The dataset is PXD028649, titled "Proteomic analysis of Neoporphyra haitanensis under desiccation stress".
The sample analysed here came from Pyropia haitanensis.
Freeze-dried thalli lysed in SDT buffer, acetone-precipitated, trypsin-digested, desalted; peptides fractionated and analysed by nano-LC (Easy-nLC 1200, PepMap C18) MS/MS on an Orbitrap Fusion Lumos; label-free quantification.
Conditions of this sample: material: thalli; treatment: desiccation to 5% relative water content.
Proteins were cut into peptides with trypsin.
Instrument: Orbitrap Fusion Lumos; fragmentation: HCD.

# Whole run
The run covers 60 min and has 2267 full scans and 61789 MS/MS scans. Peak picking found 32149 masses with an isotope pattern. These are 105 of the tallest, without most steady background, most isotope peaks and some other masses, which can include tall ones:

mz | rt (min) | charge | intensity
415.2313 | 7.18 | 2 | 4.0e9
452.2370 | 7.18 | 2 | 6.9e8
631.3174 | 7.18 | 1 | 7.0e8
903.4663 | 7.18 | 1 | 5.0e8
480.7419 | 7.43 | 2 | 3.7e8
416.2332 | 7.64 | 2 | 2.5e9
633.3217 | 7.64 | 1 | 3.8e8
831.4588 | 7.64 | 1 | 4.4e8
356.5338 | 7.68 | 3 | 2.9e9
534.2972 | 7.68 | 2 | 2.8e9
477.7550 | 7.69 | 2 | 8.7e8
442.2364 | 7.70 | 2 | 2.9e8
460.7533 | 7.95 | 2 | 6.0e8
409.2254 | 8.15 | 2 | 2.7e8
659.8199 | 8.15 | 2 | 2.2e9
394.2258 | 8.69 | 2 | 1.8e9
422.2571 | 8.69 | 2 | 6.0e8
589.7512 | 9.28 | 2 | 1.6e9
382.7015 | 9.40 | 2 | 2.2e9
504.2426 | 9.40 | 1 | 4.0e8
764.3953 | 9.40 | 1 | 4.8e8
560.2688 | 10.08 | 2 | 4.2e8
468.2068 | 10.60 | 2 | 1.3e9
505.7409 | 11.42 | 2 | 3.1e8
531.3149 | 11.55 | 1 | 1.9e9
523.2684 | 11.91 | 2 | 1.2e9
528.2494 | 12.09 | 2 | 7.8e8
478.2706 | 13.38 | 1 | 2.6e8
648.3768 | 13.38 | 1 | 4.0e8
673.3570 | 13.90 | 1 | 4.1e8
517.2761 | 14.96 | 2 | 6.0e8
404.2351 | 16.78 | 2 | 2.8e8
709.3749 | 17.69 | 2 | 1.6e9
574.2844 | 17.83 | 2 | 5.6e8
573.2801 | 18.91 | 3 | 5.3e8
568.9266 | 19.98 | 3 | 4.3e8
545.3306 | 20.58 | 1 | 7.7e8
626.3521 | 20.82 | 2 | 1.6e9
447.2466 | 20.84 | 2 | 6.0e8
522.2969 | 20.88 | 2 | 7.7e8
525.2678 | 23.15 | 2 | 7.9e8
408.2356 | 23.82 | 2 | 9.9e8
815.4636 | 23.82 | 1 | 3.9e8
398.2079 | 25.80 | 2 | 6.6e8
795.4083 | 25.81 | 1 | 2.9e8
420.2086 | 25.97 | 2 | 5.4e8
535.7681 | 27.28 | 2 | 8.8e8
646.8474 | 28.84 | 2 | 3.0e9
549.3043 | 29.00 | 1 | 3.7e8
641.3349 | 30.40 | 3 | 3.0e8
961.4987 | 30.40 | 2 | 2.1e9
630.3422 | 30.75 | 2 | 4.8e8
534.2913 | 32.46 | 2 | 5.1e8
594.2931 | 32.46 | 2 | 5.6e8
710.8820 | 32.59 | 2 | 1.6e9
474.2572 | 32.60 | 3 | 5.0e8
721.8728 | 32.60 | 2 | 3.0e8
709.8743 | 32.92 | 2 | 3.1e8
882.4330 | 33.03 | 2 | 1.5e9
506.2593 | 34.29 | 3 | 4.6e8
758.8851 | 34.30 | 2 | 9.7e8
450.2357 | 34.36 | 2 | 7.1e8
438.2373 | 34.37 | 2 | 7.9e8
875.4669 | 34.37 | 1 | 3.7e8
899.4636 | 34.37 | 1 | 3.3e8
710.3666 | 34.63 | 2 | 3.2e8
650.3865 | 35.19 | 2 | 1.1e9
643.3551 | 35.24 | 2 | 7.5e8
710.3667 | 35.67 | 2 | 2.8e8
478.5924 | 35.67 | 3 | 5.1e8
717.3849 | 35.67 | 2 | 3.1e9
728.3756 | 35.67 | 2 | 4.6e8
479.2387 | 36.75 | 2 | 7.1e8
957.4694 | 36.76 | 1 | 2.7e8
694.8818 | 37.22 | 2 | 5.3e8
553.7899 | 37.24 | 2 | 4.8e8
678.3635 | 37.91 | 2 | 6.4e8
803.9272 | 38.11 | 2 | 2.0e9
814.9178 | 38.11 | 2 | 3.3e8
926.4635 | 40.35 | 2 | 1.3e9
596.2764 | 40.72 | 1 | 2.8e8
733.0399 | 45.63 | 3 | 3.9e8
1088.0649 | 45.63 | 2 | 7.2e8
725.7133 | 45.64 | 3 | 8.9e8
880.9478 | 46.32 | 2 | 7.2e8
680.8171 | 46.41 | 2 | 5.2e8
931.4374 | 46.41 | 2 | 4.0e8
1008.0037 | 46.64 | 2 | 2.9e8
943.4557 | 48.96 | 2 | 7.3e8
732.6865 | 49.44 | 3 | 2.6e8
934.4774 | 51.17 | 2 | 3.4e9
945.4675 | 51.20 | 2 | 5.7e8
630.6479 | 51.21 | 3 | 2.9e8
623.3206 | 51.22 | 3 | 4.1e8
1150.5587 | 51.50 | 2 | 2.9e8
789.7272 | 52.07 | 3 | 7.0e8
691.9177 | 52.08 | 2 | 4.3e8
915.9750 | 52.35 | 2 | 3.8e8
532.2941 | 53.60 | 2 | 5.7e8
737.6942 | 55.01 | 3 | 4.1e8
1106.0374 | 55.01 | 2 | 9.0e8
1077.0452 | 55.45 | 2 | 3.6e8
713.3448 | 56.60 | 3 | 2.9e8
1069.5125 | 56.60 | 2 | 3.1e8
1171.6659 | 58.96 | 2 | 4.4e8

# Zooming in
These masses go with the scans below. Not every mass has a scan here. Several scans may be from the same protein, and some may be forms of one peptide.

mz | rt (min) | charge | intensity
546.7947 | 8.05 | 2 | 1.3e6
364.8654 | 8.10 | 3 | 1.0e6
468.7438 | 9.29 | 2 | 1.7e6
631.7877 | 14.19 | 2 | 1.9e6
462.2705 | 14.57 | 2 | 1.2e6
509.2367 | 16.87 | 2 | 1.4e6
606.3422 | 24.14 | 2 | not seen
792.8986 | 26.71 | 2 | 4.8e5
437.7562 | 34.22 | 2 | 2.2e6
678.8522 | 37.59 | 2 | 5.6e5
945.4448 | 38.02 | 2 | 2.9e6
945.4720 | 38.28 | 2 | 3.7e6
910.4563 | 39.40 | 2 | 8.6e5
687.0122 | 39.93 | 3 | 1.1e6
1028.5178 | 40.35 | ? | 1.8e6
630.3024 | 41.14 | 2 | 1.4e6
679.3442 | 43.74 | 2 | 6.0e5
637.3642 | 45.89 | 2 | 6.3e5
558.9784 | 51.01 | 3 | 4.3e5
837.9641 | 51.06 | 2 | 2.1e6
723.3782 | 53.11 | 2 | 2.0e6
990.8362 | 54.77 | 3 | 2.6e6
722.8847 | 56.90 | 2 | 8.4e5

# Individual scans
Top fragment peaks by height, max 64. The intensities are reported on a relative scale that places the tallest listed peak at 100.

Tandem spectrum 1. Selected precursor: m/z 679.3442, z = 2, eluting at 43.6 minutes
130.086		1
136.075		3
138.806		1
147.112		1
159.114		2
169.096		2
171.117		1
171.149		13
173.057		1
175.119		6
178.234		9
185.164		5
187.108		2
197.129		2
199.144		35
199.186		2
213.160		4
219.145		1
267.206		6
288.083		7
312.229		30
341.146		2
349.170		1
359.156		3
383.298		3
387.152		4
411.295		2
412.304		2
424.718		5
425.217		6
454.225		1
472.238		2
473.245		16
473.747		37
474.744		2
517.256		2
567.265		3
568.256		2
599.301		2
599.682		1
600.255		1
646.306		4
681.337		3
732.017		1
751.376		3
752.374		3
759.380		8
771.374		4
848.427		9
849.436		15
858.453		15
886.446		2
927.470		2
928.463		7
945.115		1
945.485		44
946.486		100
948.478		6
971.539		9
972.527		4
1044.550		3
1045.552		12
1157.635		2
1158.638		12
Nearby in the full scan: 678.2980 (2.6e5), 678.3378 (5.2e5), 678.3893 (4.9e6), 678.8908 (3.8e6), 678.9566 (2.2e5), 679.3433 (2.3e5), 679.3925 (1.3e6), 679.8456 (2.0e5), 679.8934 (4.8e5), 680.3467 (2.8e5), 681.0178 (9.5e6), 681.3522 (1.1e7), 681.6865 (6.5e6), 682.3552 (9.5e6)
Explained peaks: 175.119 = y1 +R, 517.256 = y4 +MNP, 646.306 = y5 +E, 759.380 = y6 +I, 858.453 = y7 +V, 971.539 = y8 +I, 173.057 = b2 +N[+0.9840]G, 288.083 = b3 +D, 387.152 = b4 +V, 599.301 = b6 +IV, 359.156 = a4
Putative peptide: N[+0.9840]GDVIVIEMNPR 85%
Protein: Uncharacterized protein (I4F81_009660, A0ACC3CA78, Pyropia yezoensis)

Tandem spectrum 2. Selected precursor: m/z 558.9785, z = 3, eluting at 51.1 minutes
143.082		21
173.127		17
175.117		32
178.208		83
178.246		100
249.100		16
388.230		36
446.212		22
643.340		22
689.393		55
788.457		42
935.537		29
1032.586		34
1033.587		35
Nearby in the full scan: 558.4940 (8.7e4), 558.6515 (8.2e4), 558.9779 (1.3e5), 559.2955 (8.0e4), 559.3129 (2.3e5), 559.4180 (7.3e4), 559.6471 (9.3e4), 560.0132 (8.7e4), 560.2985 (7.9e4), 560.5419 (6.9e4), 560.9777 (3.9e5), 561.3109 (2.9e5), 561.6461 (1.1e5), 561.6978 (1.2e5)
Explained peaks: 175.117 = y1 +R, 388.230 = y4 +AAA, 689.393 = y7 +STL, 788.457 = y8 +V, 935.537 = y9 +F, 1032.586 = y10 +P, 143.082 = b2 +AA, 643.340 = b7, 1033.587 = y10 M+1
Putative peptide: AALSSNVPFVSTLAAAR 90%
Protein: Uncharacterized protein (I4F81_009660, A0ACC3CA78, Pyropia yezoensis)

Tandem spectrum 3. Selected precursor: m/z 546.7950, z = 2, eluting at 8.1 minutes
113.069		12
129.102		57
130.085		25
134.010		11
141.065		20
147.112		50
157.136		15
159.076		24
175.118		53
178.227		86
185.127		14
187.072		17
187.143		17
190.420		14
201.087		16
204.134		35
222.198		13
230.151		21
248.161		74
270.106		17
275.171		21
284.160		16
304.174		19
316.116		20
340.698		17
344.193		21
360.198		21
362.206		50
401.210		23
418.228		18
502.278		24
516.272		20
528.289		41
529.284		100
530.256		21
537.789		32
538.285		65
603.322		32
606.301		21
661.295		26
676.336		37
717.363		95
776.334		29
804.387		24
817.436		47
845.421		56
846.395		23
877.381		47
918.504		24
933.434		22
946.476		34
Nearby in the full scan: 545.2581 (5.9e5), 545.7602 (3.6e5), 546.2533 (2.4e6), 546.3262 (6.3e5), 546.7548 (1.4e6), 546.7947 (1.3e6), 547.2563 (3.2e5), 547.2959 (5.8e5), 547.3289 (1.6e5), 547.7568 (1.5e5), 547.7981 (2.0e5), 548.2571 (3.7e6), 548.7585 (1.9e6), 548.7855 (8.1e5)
Explained peaks: 147.112 = y1 +K, 248.161 = y2 +T, 304.174 = b2 +RF, 502.278 = b4 +PT, 603.322 = b5 +T, 717.363 = b6 +N, 845.421 = b7 +Q, 946.476 = b8 +T, 129.102 = y1-H2O, 130.085 = y1-NH3, 230.151 = y2-H2O, 537.789 = precursor-H2O^2, 538.285 = precursor-NH3^2
Putative peptide: RFPTTNQTK 99%
Protein: Uncharacterized protein (I4F81_000569, A0ACC3BJ36, Pyropia yezoensis)

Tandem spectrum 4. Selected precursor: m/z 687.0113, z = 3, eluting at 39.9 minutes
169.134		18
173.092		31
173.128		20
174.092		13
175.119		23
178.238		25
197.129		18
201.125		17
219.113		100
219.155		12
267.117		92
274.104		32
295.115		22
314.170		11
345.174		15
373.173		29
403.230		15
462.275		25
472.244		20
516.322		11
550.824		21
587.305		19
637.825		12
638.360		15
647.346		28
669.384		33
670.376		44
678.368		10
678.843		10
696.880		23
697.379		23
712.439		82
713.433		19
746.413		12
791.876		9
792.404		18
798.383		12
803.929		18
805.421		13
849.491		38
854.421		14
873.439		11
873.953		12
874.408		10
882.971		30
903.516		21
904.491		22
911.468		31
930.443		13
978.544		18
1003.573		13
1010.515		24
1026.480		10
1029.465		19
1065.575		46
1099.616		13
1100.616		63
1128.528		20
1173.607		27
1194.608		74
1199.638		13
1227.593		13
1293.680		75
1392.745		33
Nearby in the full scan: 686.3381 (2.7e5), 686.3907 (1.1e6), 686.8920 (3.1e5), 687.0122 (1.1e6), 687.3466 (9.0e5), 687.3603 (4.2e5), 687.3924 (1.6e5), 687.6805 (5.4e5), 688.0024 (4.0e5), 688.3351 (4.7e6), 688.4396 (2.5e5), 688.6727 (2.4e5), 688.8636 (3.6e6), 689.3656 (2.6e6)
Explained peaks: 175.119 = y1 +R, 403.230 = y3 +ID, 516.322 = y4 +L, 712.439 = y6 +PV, 849.491 = y7 +H, 978.544 = y8 +E, 1065.575 = y9 +S, 1194.608 = y10 +E, 1293.680 = y11 +V, 647.346 = y11^2, 1392.745 = y12 +V, 696.880 = y12^2, 746.413 = y13^2 +V, 803.929 = y14^2 +D, 882.971 = y16^2 +SA, 295.115 = b2 +YM, 873.953 = y16-H2O^2, 267.117 = a2, 169.134 = int. PV-CO, 197.129 = int. PV, 274.104 = int. SAD, 314.170 = int. DVV, 373.173 = int. SADV, 697.379 = y12^2 M+1
Putative peptide: YMSADVVVESEHPVLIDR 99%
Protein: Uncharacterized protein (I4F81_009660, A0ACC3CA78, Pyropia yezoensis)

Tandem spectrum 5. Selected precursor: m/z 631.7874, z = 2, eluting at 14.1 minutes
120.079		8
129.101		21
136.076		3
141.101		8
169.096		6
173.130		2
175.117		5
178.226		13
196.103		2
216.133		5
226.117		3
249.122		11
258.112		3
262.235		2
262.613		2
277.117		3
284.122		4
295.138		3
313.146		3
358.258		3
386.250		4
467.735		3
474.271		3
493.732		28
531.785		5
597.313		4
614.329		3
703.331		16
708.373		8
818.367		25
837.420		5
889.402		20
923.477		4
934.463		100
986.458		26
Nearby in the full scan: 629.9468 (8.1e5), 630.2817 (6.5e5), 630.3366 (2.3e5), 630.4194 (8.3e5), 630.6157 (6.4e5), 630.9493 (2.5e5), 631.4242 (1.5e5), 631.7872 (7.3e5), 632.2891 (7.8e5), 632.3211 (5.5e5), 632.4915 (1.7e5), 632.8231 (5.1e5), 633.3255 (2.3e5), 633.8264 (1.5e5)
Explained peaks: 175.117 = y1 +R, 474.271 = y4 +AVE, 703.331 = y7 +GGD, 818.367 = y8 +D, 889.402 = y9 +A, 986.458 = y10 +P, 493.732 = y10^2, 277.117 = b2 +FE, 249.122 = a2, 284.122 = int. PAD, 120.079 = imm F
Putative peptide: FEPADGGDAVER 99%
Protein: Uncharacterized protein (I4F81_010187, A0ACC3CBW6, Pyropia yezoensis)

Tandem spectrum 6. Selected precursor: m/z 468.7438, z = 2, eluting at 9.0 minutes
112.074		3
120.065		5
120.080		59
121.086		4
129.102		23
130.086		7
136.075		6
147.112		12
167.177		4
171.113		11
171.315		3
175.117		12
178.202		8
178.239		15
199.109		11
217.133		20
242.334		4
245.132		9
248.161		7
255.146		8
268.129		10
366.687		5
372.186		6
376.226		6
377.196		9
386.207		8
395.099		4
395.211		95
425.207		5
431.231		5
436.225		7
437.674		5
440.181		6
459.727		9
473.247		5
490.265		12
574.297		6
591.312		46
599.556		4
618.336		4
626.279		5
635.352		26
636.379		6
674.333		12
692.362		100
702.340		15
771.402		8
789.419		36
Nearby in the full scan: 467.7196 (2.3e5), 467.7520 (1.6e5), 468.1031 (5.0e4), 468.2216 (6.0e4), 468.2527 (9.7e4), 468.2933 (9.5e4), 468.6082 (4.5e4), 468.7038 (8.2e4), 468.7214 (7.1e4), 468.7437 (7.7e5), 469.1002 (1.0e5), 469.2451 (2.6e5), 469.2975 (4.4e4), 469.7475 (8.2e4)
Explained peaks: 147.112 = y1 +K, 248.161 = y2 +T, 376.226 = y3 +Q, 490.265 = y4 +N, 591.312 = y5 +T, 692.362 = y6 +T, 789.419 = y7 +P, 395.211 = y7^2, 245.132 = b2 +FP, 129.102 = y1-H2O, 130.086 = y1-NH3, 771.402 = y7-H2O, 386.207 = y7-H2O^2, 217.133 = a2, 171.113 = int. PT-CO, 199.109 = int. PT, 120.080 = imm F, 121.086 = imm F M+1
Putative peptide: FPTTNQTK 99%
Protein: Uncharacterized protein (I4F81_000569, A0ACC3BJ36, Pyropia yezoensis)

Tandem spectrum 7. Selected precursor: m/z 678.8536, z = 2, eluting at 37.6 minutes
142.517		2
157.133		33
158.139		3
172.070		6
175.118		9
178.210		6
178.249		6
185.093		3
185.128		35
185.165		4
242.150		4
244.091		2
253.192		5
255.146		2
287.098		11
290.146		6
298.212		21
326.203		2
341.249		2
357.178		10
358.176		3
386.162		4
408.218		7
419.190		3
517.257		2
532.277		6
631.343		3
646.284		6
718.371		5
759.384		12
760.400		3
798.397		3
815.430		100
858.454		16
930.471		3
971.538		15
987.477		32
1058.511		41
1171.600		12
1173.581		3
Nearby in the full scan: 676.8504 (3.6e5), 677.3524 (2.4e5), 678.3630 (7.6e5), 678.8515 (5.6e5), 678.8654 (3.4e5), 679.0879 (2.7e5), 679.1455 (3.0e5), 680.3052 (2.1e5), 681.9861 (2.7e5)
Compared with scan 1, the neutral mass is about 0.98 Da lighter. Recurring here: that scan's y1, y4, y6, y7 and y8. Shifted by that mass: scan 1's b2 to 172.070, b3 to 287.098, b4 to 386.162.
Explained peaks: 175.118 = y1 +R, 517.257 = y4 +MNP, 759.384 = y6 +IE, 858.454 = y7 +V, 971.538 = y8 +I, 172.070 = b2 +NG, 287.098 = b3 +D, 386.162 = b4 +V, 255.146 = y2-NH3
Putative peptide: NGDVIVIEMNPR 99%
Protein: Uncharacterized protein (I4F81_009660, A0ACC3CA78, Pyropia yezoensis)

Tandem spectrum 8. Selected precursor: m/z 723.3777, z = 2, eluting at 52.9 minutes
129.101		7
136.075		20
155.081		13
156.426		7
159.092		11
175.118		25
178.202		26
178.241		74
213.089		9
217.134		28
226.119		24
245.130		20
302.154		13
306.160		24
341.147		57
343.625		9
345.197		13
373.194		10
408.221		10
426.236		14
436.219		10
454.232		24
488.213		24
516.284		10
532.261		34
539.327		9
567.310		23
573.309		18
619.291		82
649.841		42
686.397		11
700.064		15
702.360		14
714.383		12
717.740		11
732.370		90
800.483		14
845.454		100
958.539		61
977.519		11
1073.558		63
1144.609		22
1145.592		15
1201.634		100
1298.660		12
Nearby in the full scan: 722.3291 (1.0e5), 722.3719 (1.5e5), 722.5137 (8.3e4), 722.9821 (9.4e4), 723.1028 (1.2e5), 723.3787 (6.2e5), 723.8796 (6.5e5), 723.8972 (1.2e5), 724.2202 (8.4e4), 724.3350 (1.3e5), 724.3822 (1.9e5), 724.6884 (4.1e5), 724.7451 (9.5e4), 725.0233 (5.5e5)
Explained peaks: 175.118 = y1 +R, 306.160 = y2 +M, 532.261 = y4 +PE, 619.291 = y5 +S, 732.370 = y6 +L, 845.454 = y7 +L, 958.539 = y8 +I, 1073.558 = y9 +D, 1144.609 = y10 +A, 1201.634 = y11 +G, 1298.660 = y12 +P, 649.841 = y12^2, 245.130 = b2 +FP, 302.154 = b3 +G, 373.194 = b4 +A, 488.213 = b5 +D, 714.383 = b7 +IL, 217.134 = a2, 155.081 = int. PG, 226.119 = int. PGA, 341.147 = int. PGAD, 454.232 = int. PGADI
Putative peptide: FPGADILLSPEMR 99%
Protein: Uncharacterized protein (I4F81_009660, A0ACC3CA78, Pyropia yezoensis)

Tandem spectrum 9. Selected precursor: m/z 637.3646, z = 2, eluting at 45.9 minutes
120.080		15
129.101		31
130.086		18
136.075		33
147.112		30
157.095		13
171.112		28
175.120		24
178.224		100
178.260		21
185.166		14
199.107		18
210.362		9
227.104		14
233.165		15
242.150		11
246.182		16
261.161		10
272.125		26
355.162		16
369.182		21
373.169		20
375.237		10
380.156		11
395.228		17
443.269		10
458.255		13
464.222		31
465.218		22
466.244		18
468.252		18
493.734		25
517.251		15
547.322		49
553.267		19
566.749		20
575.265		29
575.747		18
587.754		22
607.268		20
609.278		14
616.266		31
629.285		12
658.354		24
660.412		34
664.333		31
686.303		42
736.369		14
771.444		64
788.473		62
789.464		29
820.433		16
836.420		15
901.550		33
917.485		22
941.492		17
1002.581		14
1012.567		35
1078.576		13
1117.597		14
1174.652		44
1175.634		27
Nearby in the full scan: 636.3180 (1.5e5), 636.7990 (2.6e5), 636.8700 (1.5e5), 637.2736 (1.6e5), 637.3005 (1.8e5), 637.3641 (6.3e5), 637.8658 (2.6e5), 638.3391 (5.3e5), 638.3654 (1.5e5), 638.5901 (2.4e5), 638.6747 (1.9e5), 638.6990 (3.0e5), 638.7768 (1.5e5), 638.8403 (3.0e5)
Explained peaks: 147.112 = y1 +K, 246.182 = y2 +V, 547.322 = y5 +GLM, 660.412 = y6 +L, 788.473 = y7 +Q, 901.550 = y8 +I, 1174.652 = y11 +GDT, 157.095 = b2 +VG, 272.125 = b3 +D, 373.169 = b4 +T, 130.086 = y1-NH3, 771.444 = y7-NH3, 355.162 = b4-H2O, 468.252 = b5-H2O, 129.101 = a2
Putative peptide: VGDTIQLGLMVK 99%
Protein: Large ribosomal subunit protein bL19c (rpl19, M9PQQ4, Pyropia haitanensis)

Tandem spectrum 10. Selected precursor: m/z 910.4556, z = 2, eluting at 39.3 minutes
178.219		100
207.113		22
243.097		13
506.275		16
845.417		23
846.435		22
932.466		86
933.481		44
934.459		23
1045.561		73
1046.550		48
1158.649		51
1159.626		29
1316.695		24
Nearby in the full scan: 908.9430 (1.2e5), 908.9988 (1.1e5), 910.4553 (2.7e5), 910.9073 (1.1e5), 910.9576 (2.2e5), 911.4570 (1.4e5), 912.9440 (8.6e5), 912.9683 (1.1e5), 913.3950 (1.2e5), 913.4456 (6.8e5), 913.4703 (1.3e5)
Explained peaks: 506.275 = y4, 845.417 = y7 +TTH, 932.466 = y8 +S, 1045.561 = y9 +L, 1158.649 = y10 +L, 1316.695 = y12 +GT, 207.113 = a2
Putative peptide: AYGPDGTLLSTTHSMLR 90%
Protein: Uncharacterized protein (I4F81_001071, A0ACC3BKH0, Pyropia yezoensis)

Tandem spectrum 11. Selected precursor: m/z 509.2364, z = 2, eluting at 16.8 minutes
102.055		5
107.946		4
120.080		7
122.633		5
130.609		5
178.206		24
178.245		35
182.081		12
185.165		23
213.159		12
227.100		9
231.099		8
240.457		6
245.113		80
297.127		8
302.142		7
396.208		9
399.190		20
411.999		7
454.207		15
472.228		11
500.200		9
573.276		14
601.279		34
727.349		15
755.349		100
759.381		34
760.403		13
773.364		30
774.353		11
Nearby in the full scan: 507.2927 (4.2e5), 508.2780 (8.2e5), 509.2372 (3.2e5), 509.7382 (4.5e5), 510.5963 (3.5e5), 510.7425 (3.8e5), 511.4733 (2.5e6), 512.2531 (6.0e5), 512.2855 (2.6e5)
Explained peaks: 245.113 = y2 +PE, 399.190 = y4 +PG, 759.381 = y7 +GRF, 773.364 = b7, 227.100 = y2-H2O, 454.207 = b4-H2O, 601.279 = b5-H2O, 755.349 = b7-H2O, 102.055 = a1, 231.099 = a2, 120.080 = imm F
Putative peptide: EEGRFPGPE 90%
Protein: Uncharacterized protein (I4F81_000569, A0ACC3BJ36, Pyropia yezoensis)

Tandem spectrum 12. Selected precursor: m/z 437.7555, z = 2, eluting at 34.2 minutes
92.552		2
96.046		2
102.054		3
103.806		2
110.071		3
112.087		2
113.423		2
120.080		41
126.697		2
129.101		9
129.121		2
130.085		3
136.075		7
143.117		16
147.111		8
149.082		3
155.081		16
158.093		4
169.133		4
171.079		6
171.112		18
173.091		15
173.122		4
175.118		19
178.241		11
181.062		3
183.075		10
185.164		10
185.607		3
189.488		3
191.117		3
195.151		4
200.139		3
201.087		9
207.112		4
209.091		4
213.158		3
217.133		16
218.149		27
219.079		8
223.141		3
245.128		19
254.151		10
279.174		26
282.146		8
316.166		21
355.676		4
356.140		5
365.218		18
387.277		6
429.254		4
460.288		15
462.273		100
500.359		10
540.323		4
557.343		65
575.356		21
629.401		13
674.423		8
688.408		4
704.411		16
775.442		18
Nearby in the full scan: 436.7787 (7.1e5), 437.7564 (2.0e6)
Explained peaks: 147.111 = y1 +K, 218.149 = y2 +A, 365.218 = y3 +F, 462.273 = y4 +P, 575.356 = y5 +L, 674.423 = y6 +V, 201.087 = b2 +EA, 129.101 = y1-H2O, 130.085 = y1-NH3, 200.139 = y2-H2O, 183.075 = b2-H2O, 282.146 = b3-H2O, 102.054 = a1, 173.091 = a2, 316.166 = int. PFA, 120.080 = imm F
Putative peptide: EAVLPFAK 99%
Protein: Uncharacterized protein (I4F81_009660, A0ACC3CA78, Pyropia yezoensis)

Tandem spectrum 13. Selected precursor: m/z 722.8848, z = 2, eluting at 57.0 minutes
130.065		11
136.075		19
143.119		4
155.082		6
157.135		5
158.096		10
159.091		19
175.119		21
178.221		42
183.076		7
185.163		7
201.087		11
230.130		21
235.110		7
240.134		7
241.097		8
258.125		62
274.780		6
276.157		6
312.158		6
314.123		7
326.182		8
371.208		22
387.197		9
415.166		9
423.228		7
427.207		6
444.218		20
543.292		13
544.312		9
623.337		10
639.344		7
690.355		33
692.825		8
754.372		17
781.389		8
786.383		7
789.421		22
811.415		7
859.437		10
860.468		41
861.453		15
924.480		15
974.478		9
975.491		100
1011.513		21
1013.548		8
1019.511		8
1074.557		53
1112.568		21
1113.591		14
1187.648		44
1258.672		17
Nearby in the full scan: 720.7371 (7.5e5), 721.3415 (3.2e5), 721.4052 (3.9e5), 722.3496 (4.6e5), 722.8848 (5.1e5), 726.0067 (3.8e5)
Explained peaks: 175.119 = y1 +R, 387.197 = y3 +PD, 444.218 = y4 +G, 543.292 = y5 +V, 690.355 = y6 +F, 789.421 = y7 +V, 860.468 = y8 +A, 975.491 = y9 +D, 1074.557 = y10 +V, 1187.648 = y11 +L, 1258.672 = y12 +A, 258.125 = b2 +WA, 371.208 = b3 +L, 230.130 = a2, 155.082 = int. GP, 159.091 = imm W
Putative peptide: WALVDAVFVGPDR 99%
Protein: Uncharacterized protein (I4F81_009508, A0ACC3CAJ8, Pyropia yezoensis)

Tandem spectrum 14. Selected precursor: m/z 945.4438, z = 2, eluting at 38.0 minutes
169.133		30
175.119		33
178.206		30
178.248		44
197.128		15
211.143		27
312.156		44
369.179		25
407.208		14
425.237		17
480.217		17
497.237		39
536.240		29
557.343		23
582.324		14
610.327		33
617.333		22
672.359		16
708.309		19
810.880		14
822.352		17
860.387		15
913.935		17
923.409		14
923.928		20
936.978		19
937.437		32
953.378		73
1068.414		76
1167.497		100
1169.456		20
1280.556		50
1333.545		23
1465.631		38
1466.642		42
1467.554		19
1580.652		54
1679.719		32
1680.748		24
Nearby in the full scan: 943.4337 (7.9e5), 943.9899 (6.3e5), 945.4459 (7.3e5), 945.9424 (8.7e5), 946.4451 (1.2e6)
Explained peaks: 175.119 = y1 +R, 407.208 = y3 +MT, 536.240 = y4 +E, 708.309 = y6 +GD, 822.352 = y7 +N, 953.378 = y8 +M, 1068.414 = y9 +D, 1167.497 = y10 +V, 1280.556 = y11 +I, 1465.631 = y13 +GQ, 1580.652 = y14 +D, 1679.719 = y15 +V, 211.143 = b2 +IP, 425.237 = b4 +VD, 610.327 = b6 +GQ, 1466.642 = b14-NH3, 582.324 = a6, 169.133 = int. PV-CO, 197.128 = int. PV, 312.156 = int. PVD, 497.237 = int. PVDGQ
Putative peptide: IPVDGQIVDMNGDEMTR 99%
Protein: Uncharacterized protein (I4F81_010187, A0ACC3CBW6, Pyropia yezoensis)

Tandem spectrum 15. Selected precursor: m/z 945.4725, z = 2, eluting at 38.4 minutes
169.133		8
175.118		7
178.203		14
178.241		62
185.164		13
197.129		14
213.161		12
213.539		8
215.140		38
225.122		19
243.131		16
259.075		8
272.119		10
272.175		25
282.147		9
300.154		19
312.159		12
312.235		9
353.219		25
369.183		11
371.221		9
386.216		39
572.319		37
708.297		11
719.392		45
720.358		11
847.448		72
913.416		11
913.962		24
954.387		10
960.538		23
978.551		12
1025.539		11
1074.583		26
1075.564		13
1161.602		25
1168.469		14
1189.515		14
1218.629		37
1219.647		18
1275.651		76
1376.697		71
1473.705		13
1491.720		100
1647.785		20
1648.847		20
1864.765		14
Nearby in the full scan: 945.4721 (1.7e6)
Explained peaks: 175.118 = y1 +R, 272.175 = y2 +P, 386.216 = y3 +N, 572.319 = y5 +SV, 719.392 = y6 +F, 847.448 = y7 +Q, 960.538 = y8 +I, 1074.583 = y9 +N, 1161.602 = y10 +S, 1218.629 = y11 +G, 1275.651 = y12 +G, 1376.697 = y13 +T, 1491.720 = y14 +D, 1647.785 = y16 +GV, 243.131 = b2 +EI, 300.154 = b3 +G, 369.183 = y3-NH3, 1473.705 = y14-H2O, 225.122 = b2-H2O, 282.147 = b3-H2O, 215.140 = a2
Putative peptide: EIGVDTGGSNIQFSVNPR 99%
Protein: Uncharacterized protein (I4F81_009660, A0ACC3CA78, Pyropia yezoensis)

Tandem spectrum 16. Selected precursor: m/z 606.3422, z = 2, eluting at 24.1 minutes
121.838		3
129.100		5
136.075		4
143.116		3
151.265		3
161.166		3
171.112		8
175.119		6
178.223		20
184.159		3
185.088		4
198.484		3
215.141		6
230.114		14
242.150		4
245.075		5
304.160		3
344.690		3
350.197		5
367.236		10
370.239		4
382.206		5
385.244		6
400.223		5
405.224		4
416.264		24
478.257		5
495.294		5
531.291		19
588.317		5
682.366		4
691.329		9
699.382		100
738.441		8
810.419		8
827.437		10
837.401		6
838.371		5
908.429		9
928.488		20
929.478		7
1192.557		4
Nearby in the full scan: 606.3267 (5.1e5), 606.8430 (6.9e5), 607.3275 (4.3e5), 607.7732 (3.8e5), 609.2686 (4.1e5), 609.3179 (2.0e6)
Explained peaks: 175.119 = y1 +R, 416.264 = y4 +GIA, 531.291 = y5 +N[+0.9840], 699.382 = y7 +PA, 350.197 = y7^2, 827.437 = y8 +Q, 928.488 = y9 +T, 171.112 = b2 +LG, 385.244 = b4 +IT, 810.419 = y8-NH3, 367.236 = b4-H2O, 495.294 = b5-H2O, 143.116 = a2, 215.141 = int. IT, 230.114 = int. TQ, 242.150 = int. GIA, 400.223 = int. GITQ
Putative peptide: LGITQPAN[+0.9840]GIAR 99%
Protein: Uncharacterized protein (I4F81_009660, A0ACC3CA78, Pyropia yezoensis)

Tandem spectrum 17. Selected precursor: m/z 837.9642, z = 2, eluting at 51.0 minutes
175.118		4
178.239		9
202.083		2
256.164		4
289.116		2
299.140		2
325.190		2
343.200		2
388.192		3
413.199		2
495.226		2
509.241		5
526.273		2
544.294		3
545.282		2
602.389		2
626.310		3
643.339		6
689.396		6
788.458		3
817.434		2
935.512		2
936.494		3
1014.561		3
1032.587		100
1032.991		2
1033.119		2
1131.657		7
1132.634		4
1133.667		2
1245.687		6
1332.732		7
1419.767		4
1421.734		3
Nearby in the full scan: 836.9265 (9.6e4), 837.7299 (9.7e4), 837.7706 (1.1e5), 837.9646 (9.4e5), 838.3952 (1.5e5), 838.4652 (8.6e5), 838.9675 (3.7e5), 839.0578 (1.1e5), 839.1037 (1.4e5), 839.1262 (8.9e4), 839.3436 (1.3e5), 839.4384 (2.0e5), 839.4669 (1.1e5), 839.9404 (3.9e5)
The same neutral mass as scan 2, at another charge and at about the same time. Recurring here: that scan's b7, y1, y7, y8 and y10.
Explained peaks: 175.118 = y1 +R, 689.396 = y7, 788.458 = y8 +V, 1032.587 = y10 +PF, 1131.657 = y11 +V, 1245.687 = y12 +N, 1332.732 = y13 +S, 1419.767 = y14 +S, 256.164 = b3 +AAL, 343.200 = b4 +S, 643.339 = b7 +SNV, 1014.561 = y10-H2O, 325.190 = b4-H2O, 626.310 = b7-NH3, 202.083 = int. SN, 289.116 = int. SSN
Putative peptide: AALSSNVPFVSTLAAAR 99%
Protein: Uncharacterized protein (I4F81_009660, A0ACC3CA78, Pyropia yezoensis)

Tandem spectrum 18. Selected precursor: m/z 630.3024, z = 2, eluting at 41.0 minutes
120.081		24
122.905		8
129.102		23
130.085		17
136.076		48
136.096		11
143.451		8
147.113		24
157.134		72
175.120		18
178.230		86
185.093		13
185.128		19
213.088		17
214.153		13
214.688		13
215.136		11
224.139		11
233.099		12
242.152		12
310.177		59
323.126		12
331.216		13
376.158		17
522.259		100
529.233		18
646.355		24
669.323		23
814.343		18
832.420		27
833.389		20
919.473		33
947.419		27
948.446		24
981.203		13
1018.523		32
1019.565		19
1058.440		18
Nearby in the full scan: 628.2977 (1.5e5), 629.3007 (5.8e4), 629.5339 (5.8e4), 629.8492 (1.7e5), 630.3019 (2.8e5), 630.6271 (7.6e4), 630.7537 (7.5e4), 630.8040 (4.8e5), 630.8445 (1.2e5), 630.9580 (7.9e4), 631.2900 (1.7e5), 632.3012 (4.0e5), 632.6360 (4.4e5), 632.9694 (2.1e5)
Explained peaks: 147.113 = y1 +K, 310.177 = y2 +Y, 522.259 = y4 +PD, 669.323 = y5 +F, 947.419 = y7 +DY, 185.128 = b2 +AL, 129.102 = y1-H2O, 130.085 = y1-NH3, 1058.440 = y8-NH3, 529.233 = y8-H2O^2, 157.134 = a2, 185.093 = int. PD-CO, 213.088 = int. PD, 214.153 = int. LQ-CO, 242.152 = int. LQ, 120.081 = imm F, 136.076 = imm Y
Putative peptide: ALQDYFPDYK 99%
Protein: Uncharacterized protein (I4F81_009660, A0ACC3CA78, Pyropia yezoensis)

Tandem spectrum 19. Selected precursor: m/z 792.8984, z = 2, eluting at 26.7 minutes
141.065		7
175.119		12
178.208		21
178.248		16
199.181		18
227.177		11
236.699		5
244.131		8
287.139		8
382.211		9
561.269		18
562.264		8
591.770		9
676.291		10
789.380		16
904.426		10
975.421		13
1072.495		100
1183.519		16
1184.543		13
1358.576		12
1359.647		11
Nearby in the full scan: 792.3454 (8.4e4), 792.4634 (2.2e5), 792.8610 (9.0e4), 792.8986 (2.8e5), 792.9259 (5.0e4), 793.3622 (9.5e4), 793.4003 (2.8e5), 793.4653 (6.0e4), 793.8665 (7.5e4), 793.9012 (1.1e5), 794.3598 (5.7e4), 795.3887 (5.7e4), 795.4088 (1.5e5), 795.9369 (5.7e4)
Explained peaks: 175.119 = y1 +R, 561.269 = y5, 676.291 = y6 +D, 789.380 = y7 +I, 975.421 = y9 +AD, 1072.495 = y10 +P, 227.177 = b2 +IL, 1183.519 = y11-NH3, 591.770 = y11-H2O^2, 199.181 = a2
Putative peptide: ILGTQPADIDAAEDR 99%
Protein: Uncharacterized protein (I4F81_009660, A0ACC3CA78, Pyropia yezoensis)

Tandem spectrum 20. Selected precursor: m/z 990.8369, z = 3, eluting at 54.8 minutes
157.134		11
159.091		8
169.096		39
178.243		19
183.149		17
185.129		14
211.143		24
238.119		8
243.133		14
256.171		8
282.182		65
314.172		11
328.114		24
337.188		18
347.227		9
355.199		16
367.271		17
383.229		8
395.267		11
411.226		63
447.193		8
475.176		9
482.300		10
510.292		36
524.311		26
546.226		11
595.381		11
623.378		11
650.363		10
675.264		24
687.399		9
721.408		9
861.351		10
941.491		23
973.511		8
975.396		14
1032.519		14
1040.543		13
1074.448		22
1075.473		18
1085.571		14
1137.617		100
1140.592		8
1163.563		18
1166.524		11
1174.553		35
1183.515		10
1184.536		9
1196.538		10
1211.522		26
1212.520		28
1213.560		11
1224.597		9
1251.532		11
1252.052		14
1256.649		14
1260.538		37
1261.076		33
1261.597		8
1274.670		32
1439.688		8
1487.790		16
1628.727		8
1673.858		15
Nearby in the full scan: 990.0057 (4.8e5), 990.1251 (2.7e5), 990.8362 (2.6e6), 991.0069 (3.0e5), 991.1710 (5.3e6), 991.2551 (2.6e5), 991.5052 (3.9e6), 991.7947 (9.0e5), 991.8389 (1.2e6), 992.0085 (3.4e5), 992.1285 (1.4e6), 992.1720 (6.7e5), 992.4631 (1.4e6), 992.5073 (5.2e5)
Explained peaks: 347.227 = y3 +SIK, 650.363 = y6 +TTT, 721.408 = y7 +A, 941.491 = y9 +GY, 1040.543 = y10 +V, 1137.617 = y11 +P, 1274.670 = y12 +H, 1487.790 = y14 +NV, 1673.858 = y15 +W, 1174.553 = y21^2, 211.143 = b2 +IP, 282.182 = b3 +A, 524.311 = b5 +VE[+14.0157], 623.378 = b6 +V, 1256.649 = y12-H2O, 183.149 = a2, 595.381 = a6, 314.172 = int. AVE[+14.0157], 328.114 = int. PDD, 411.226 = int. PAVE[+14.0157], 510.292 = int. PAVE[+14.0157]V, 675.264 = int. PDDFAE, 159.091 = imm W
Putative peptide: IPAVE[+14.0157]VPDDFAEWNVHPVGYATTTSIK 70%
Protein: Uncharacterized protein (I4F81_001071, A0ACC3BKH0, Pyropia yezoensis), if the peptide is right

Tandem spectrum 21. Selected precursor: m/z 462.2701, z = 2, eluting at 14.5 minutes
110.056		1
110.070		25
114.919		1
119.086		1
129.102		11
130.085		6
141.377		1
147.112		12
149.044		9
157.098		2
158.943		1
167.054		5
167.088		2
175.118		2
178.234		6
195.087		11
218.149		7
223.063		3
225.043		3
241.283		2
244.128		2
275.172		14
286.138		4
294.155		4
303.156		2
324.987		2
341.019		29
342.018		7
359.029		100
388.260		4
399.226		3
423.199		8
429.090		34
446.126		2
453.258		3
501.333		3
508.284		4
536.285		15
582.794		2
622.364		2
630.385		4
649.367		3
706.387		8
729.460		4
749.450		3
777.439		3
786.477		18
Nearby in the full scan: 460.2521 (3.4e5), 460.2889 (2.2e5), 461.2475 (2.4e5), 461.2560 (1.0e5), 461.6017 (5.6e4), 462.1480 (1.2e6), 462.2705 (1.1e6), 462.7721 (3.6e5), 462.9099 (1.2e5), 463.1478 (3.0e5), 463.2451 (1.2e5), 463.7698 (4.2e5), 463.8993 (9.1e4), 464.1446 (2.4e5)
Explained peaks: 147.112 = y1 +K, 218.149 = y2 +A, 275.172 = y3 +G, 388.260 = y4 +I, 501.333 = y5 +L, 630.385 = y6 +E, 729.460 = y7 +V, 786.477 = y8 +G, 195.087 = b2 +HG, 294.155 = b3 +V, 423.199 = b4 +E, 536.285 = b5 +L, 649.367 = b6 +I, 706.387 = b7 +G, 777.439 = b8 +A, 129.102 = y1-H2O, 130.085 = y1-NH3, 508.284 = a5, 453.258 = precursor-H2O^2, 286.138 = int. GVE, 399.226 = int. GVEL, 110.070 = imm H
Putative peptide: HGVELIGAK 99%
Protein: Uncharacterized protein (I4F81_009660, A0ACC3CA78, Pyropia yezoensis)

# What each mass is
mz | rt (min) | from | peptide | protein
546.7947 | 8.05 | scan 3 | RFPTTNQTK | Uncharacterized protein (A0ACC3BJ36)
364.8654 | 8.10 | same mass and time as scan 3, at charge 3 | RFPTTNQTK | Uncharacterized protein (A0ACC3BJ36)
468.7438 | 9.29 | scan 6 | FPTTNQTK | Uncharacterized protein (A0ACC3BJ36)
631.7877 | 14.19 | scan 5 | FEPADGGDAVER | Uncharacterized protein (A0ACC3CBW6)
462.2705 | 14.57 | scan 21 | HGVELIGAK | Uncharacterized protein (A0ACC3CA78)
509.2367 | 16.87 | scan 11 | EEGRFPGPE | Uncharacterized protein (A0ACC3BJ36)
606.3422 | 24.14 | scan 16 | LGITQPAN[+0.9840]GIAR | Uncharacterized protein (A0ACC3CA78)
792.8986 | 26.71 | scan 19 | ILGTQPADIDAAEDR | Uncharacterized protein (A0ACC3CA78)
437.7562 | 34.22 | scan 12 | EAVLPFAK | Uncharacterized protein (A0ACC3CA78)
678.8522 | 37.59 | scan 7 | NGDVIVIEMNPR | Uncharacterized protein (A0ACC3CA78)
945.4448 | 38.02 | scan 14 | IPVDGQIVDMNGDEMTR | Uncharacterized protein (A0ACC3CBW6)
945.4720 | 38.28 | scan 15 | EIGVDTGGSNIQFSVNPR | Uncharacterized protein (A0ACC3CA78)
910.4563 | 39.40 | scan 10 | AYGPDGTLLSTTHSMLR | Uncharacterized protein (A0ACC3BKH0)
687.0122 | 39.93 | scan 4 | YMSADVVVESEHPVLIDR | Uncharacterized protein (A0ACC3CA78)
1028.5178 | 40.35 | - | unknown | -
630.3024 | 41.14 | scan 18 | ALQDYFPDYK | Uncharacterized protein (A0ACC3CA78)
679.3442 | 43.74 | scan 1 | N[+0.9840]GDVIVIEMNPR | Uncharacterized protein (A0ACC3CA78)
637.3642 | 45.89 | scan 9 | VGDTIQLGLMVK | rpl19
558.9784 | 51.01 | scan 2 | AALSSNVPFVSTLAAAR | Uncharacterized protein (A0ACC3CA78)
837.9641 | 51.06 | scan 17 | AALSSNVPFVSTLAAAR | Uncharacterized protein (A0ACC3CA78)
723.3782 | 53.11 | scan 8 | FPGADILLSPEMR | Uncharacterized protein (A0ACC3CA78)
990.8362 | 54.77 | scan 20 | IPAVE[+14.0157]VPDDFAEWNVHPVGYATTTSIK (uncertain) | Uncharacterized protein (A0ACC3BKH0), if the peptide is right
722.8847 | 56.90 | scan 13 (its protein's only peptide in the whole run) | WALVDAVFVGPDR | Uncharacterized protein (A0ACC3CAJ8) (rests on one peptide)

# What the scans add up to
- Scans 1, 2, 4, 7, 8, 12, 15, 16, 17, 18, 19 and 21: 10 peptides of Uncharacterized protein (I4F81_009660, A0ACC3CA78, Pyropia yezoensis). These scans cover residues 118-126, 283-312, 714-728, 738-749, 790-807, 946-966, 1090-1106 and 1124-1133 of its 1343 residues.
- Scans 3, 6 and 11: 3 peptides of Uncharacterized protein (I4F81_000569, A0ACC3BJ36, Pyropia yezoensis). These scans cover residues 1066-1074 and 1121-1129 of its 1129 residues.
- Scans 5 and 14: 2 peptides of Uncharacterized protein (I4F81_010187, A0ACC3CBW6, Pyropia yezoensis). These scans cover residues 76-92 and 231-242 of its 413 residues.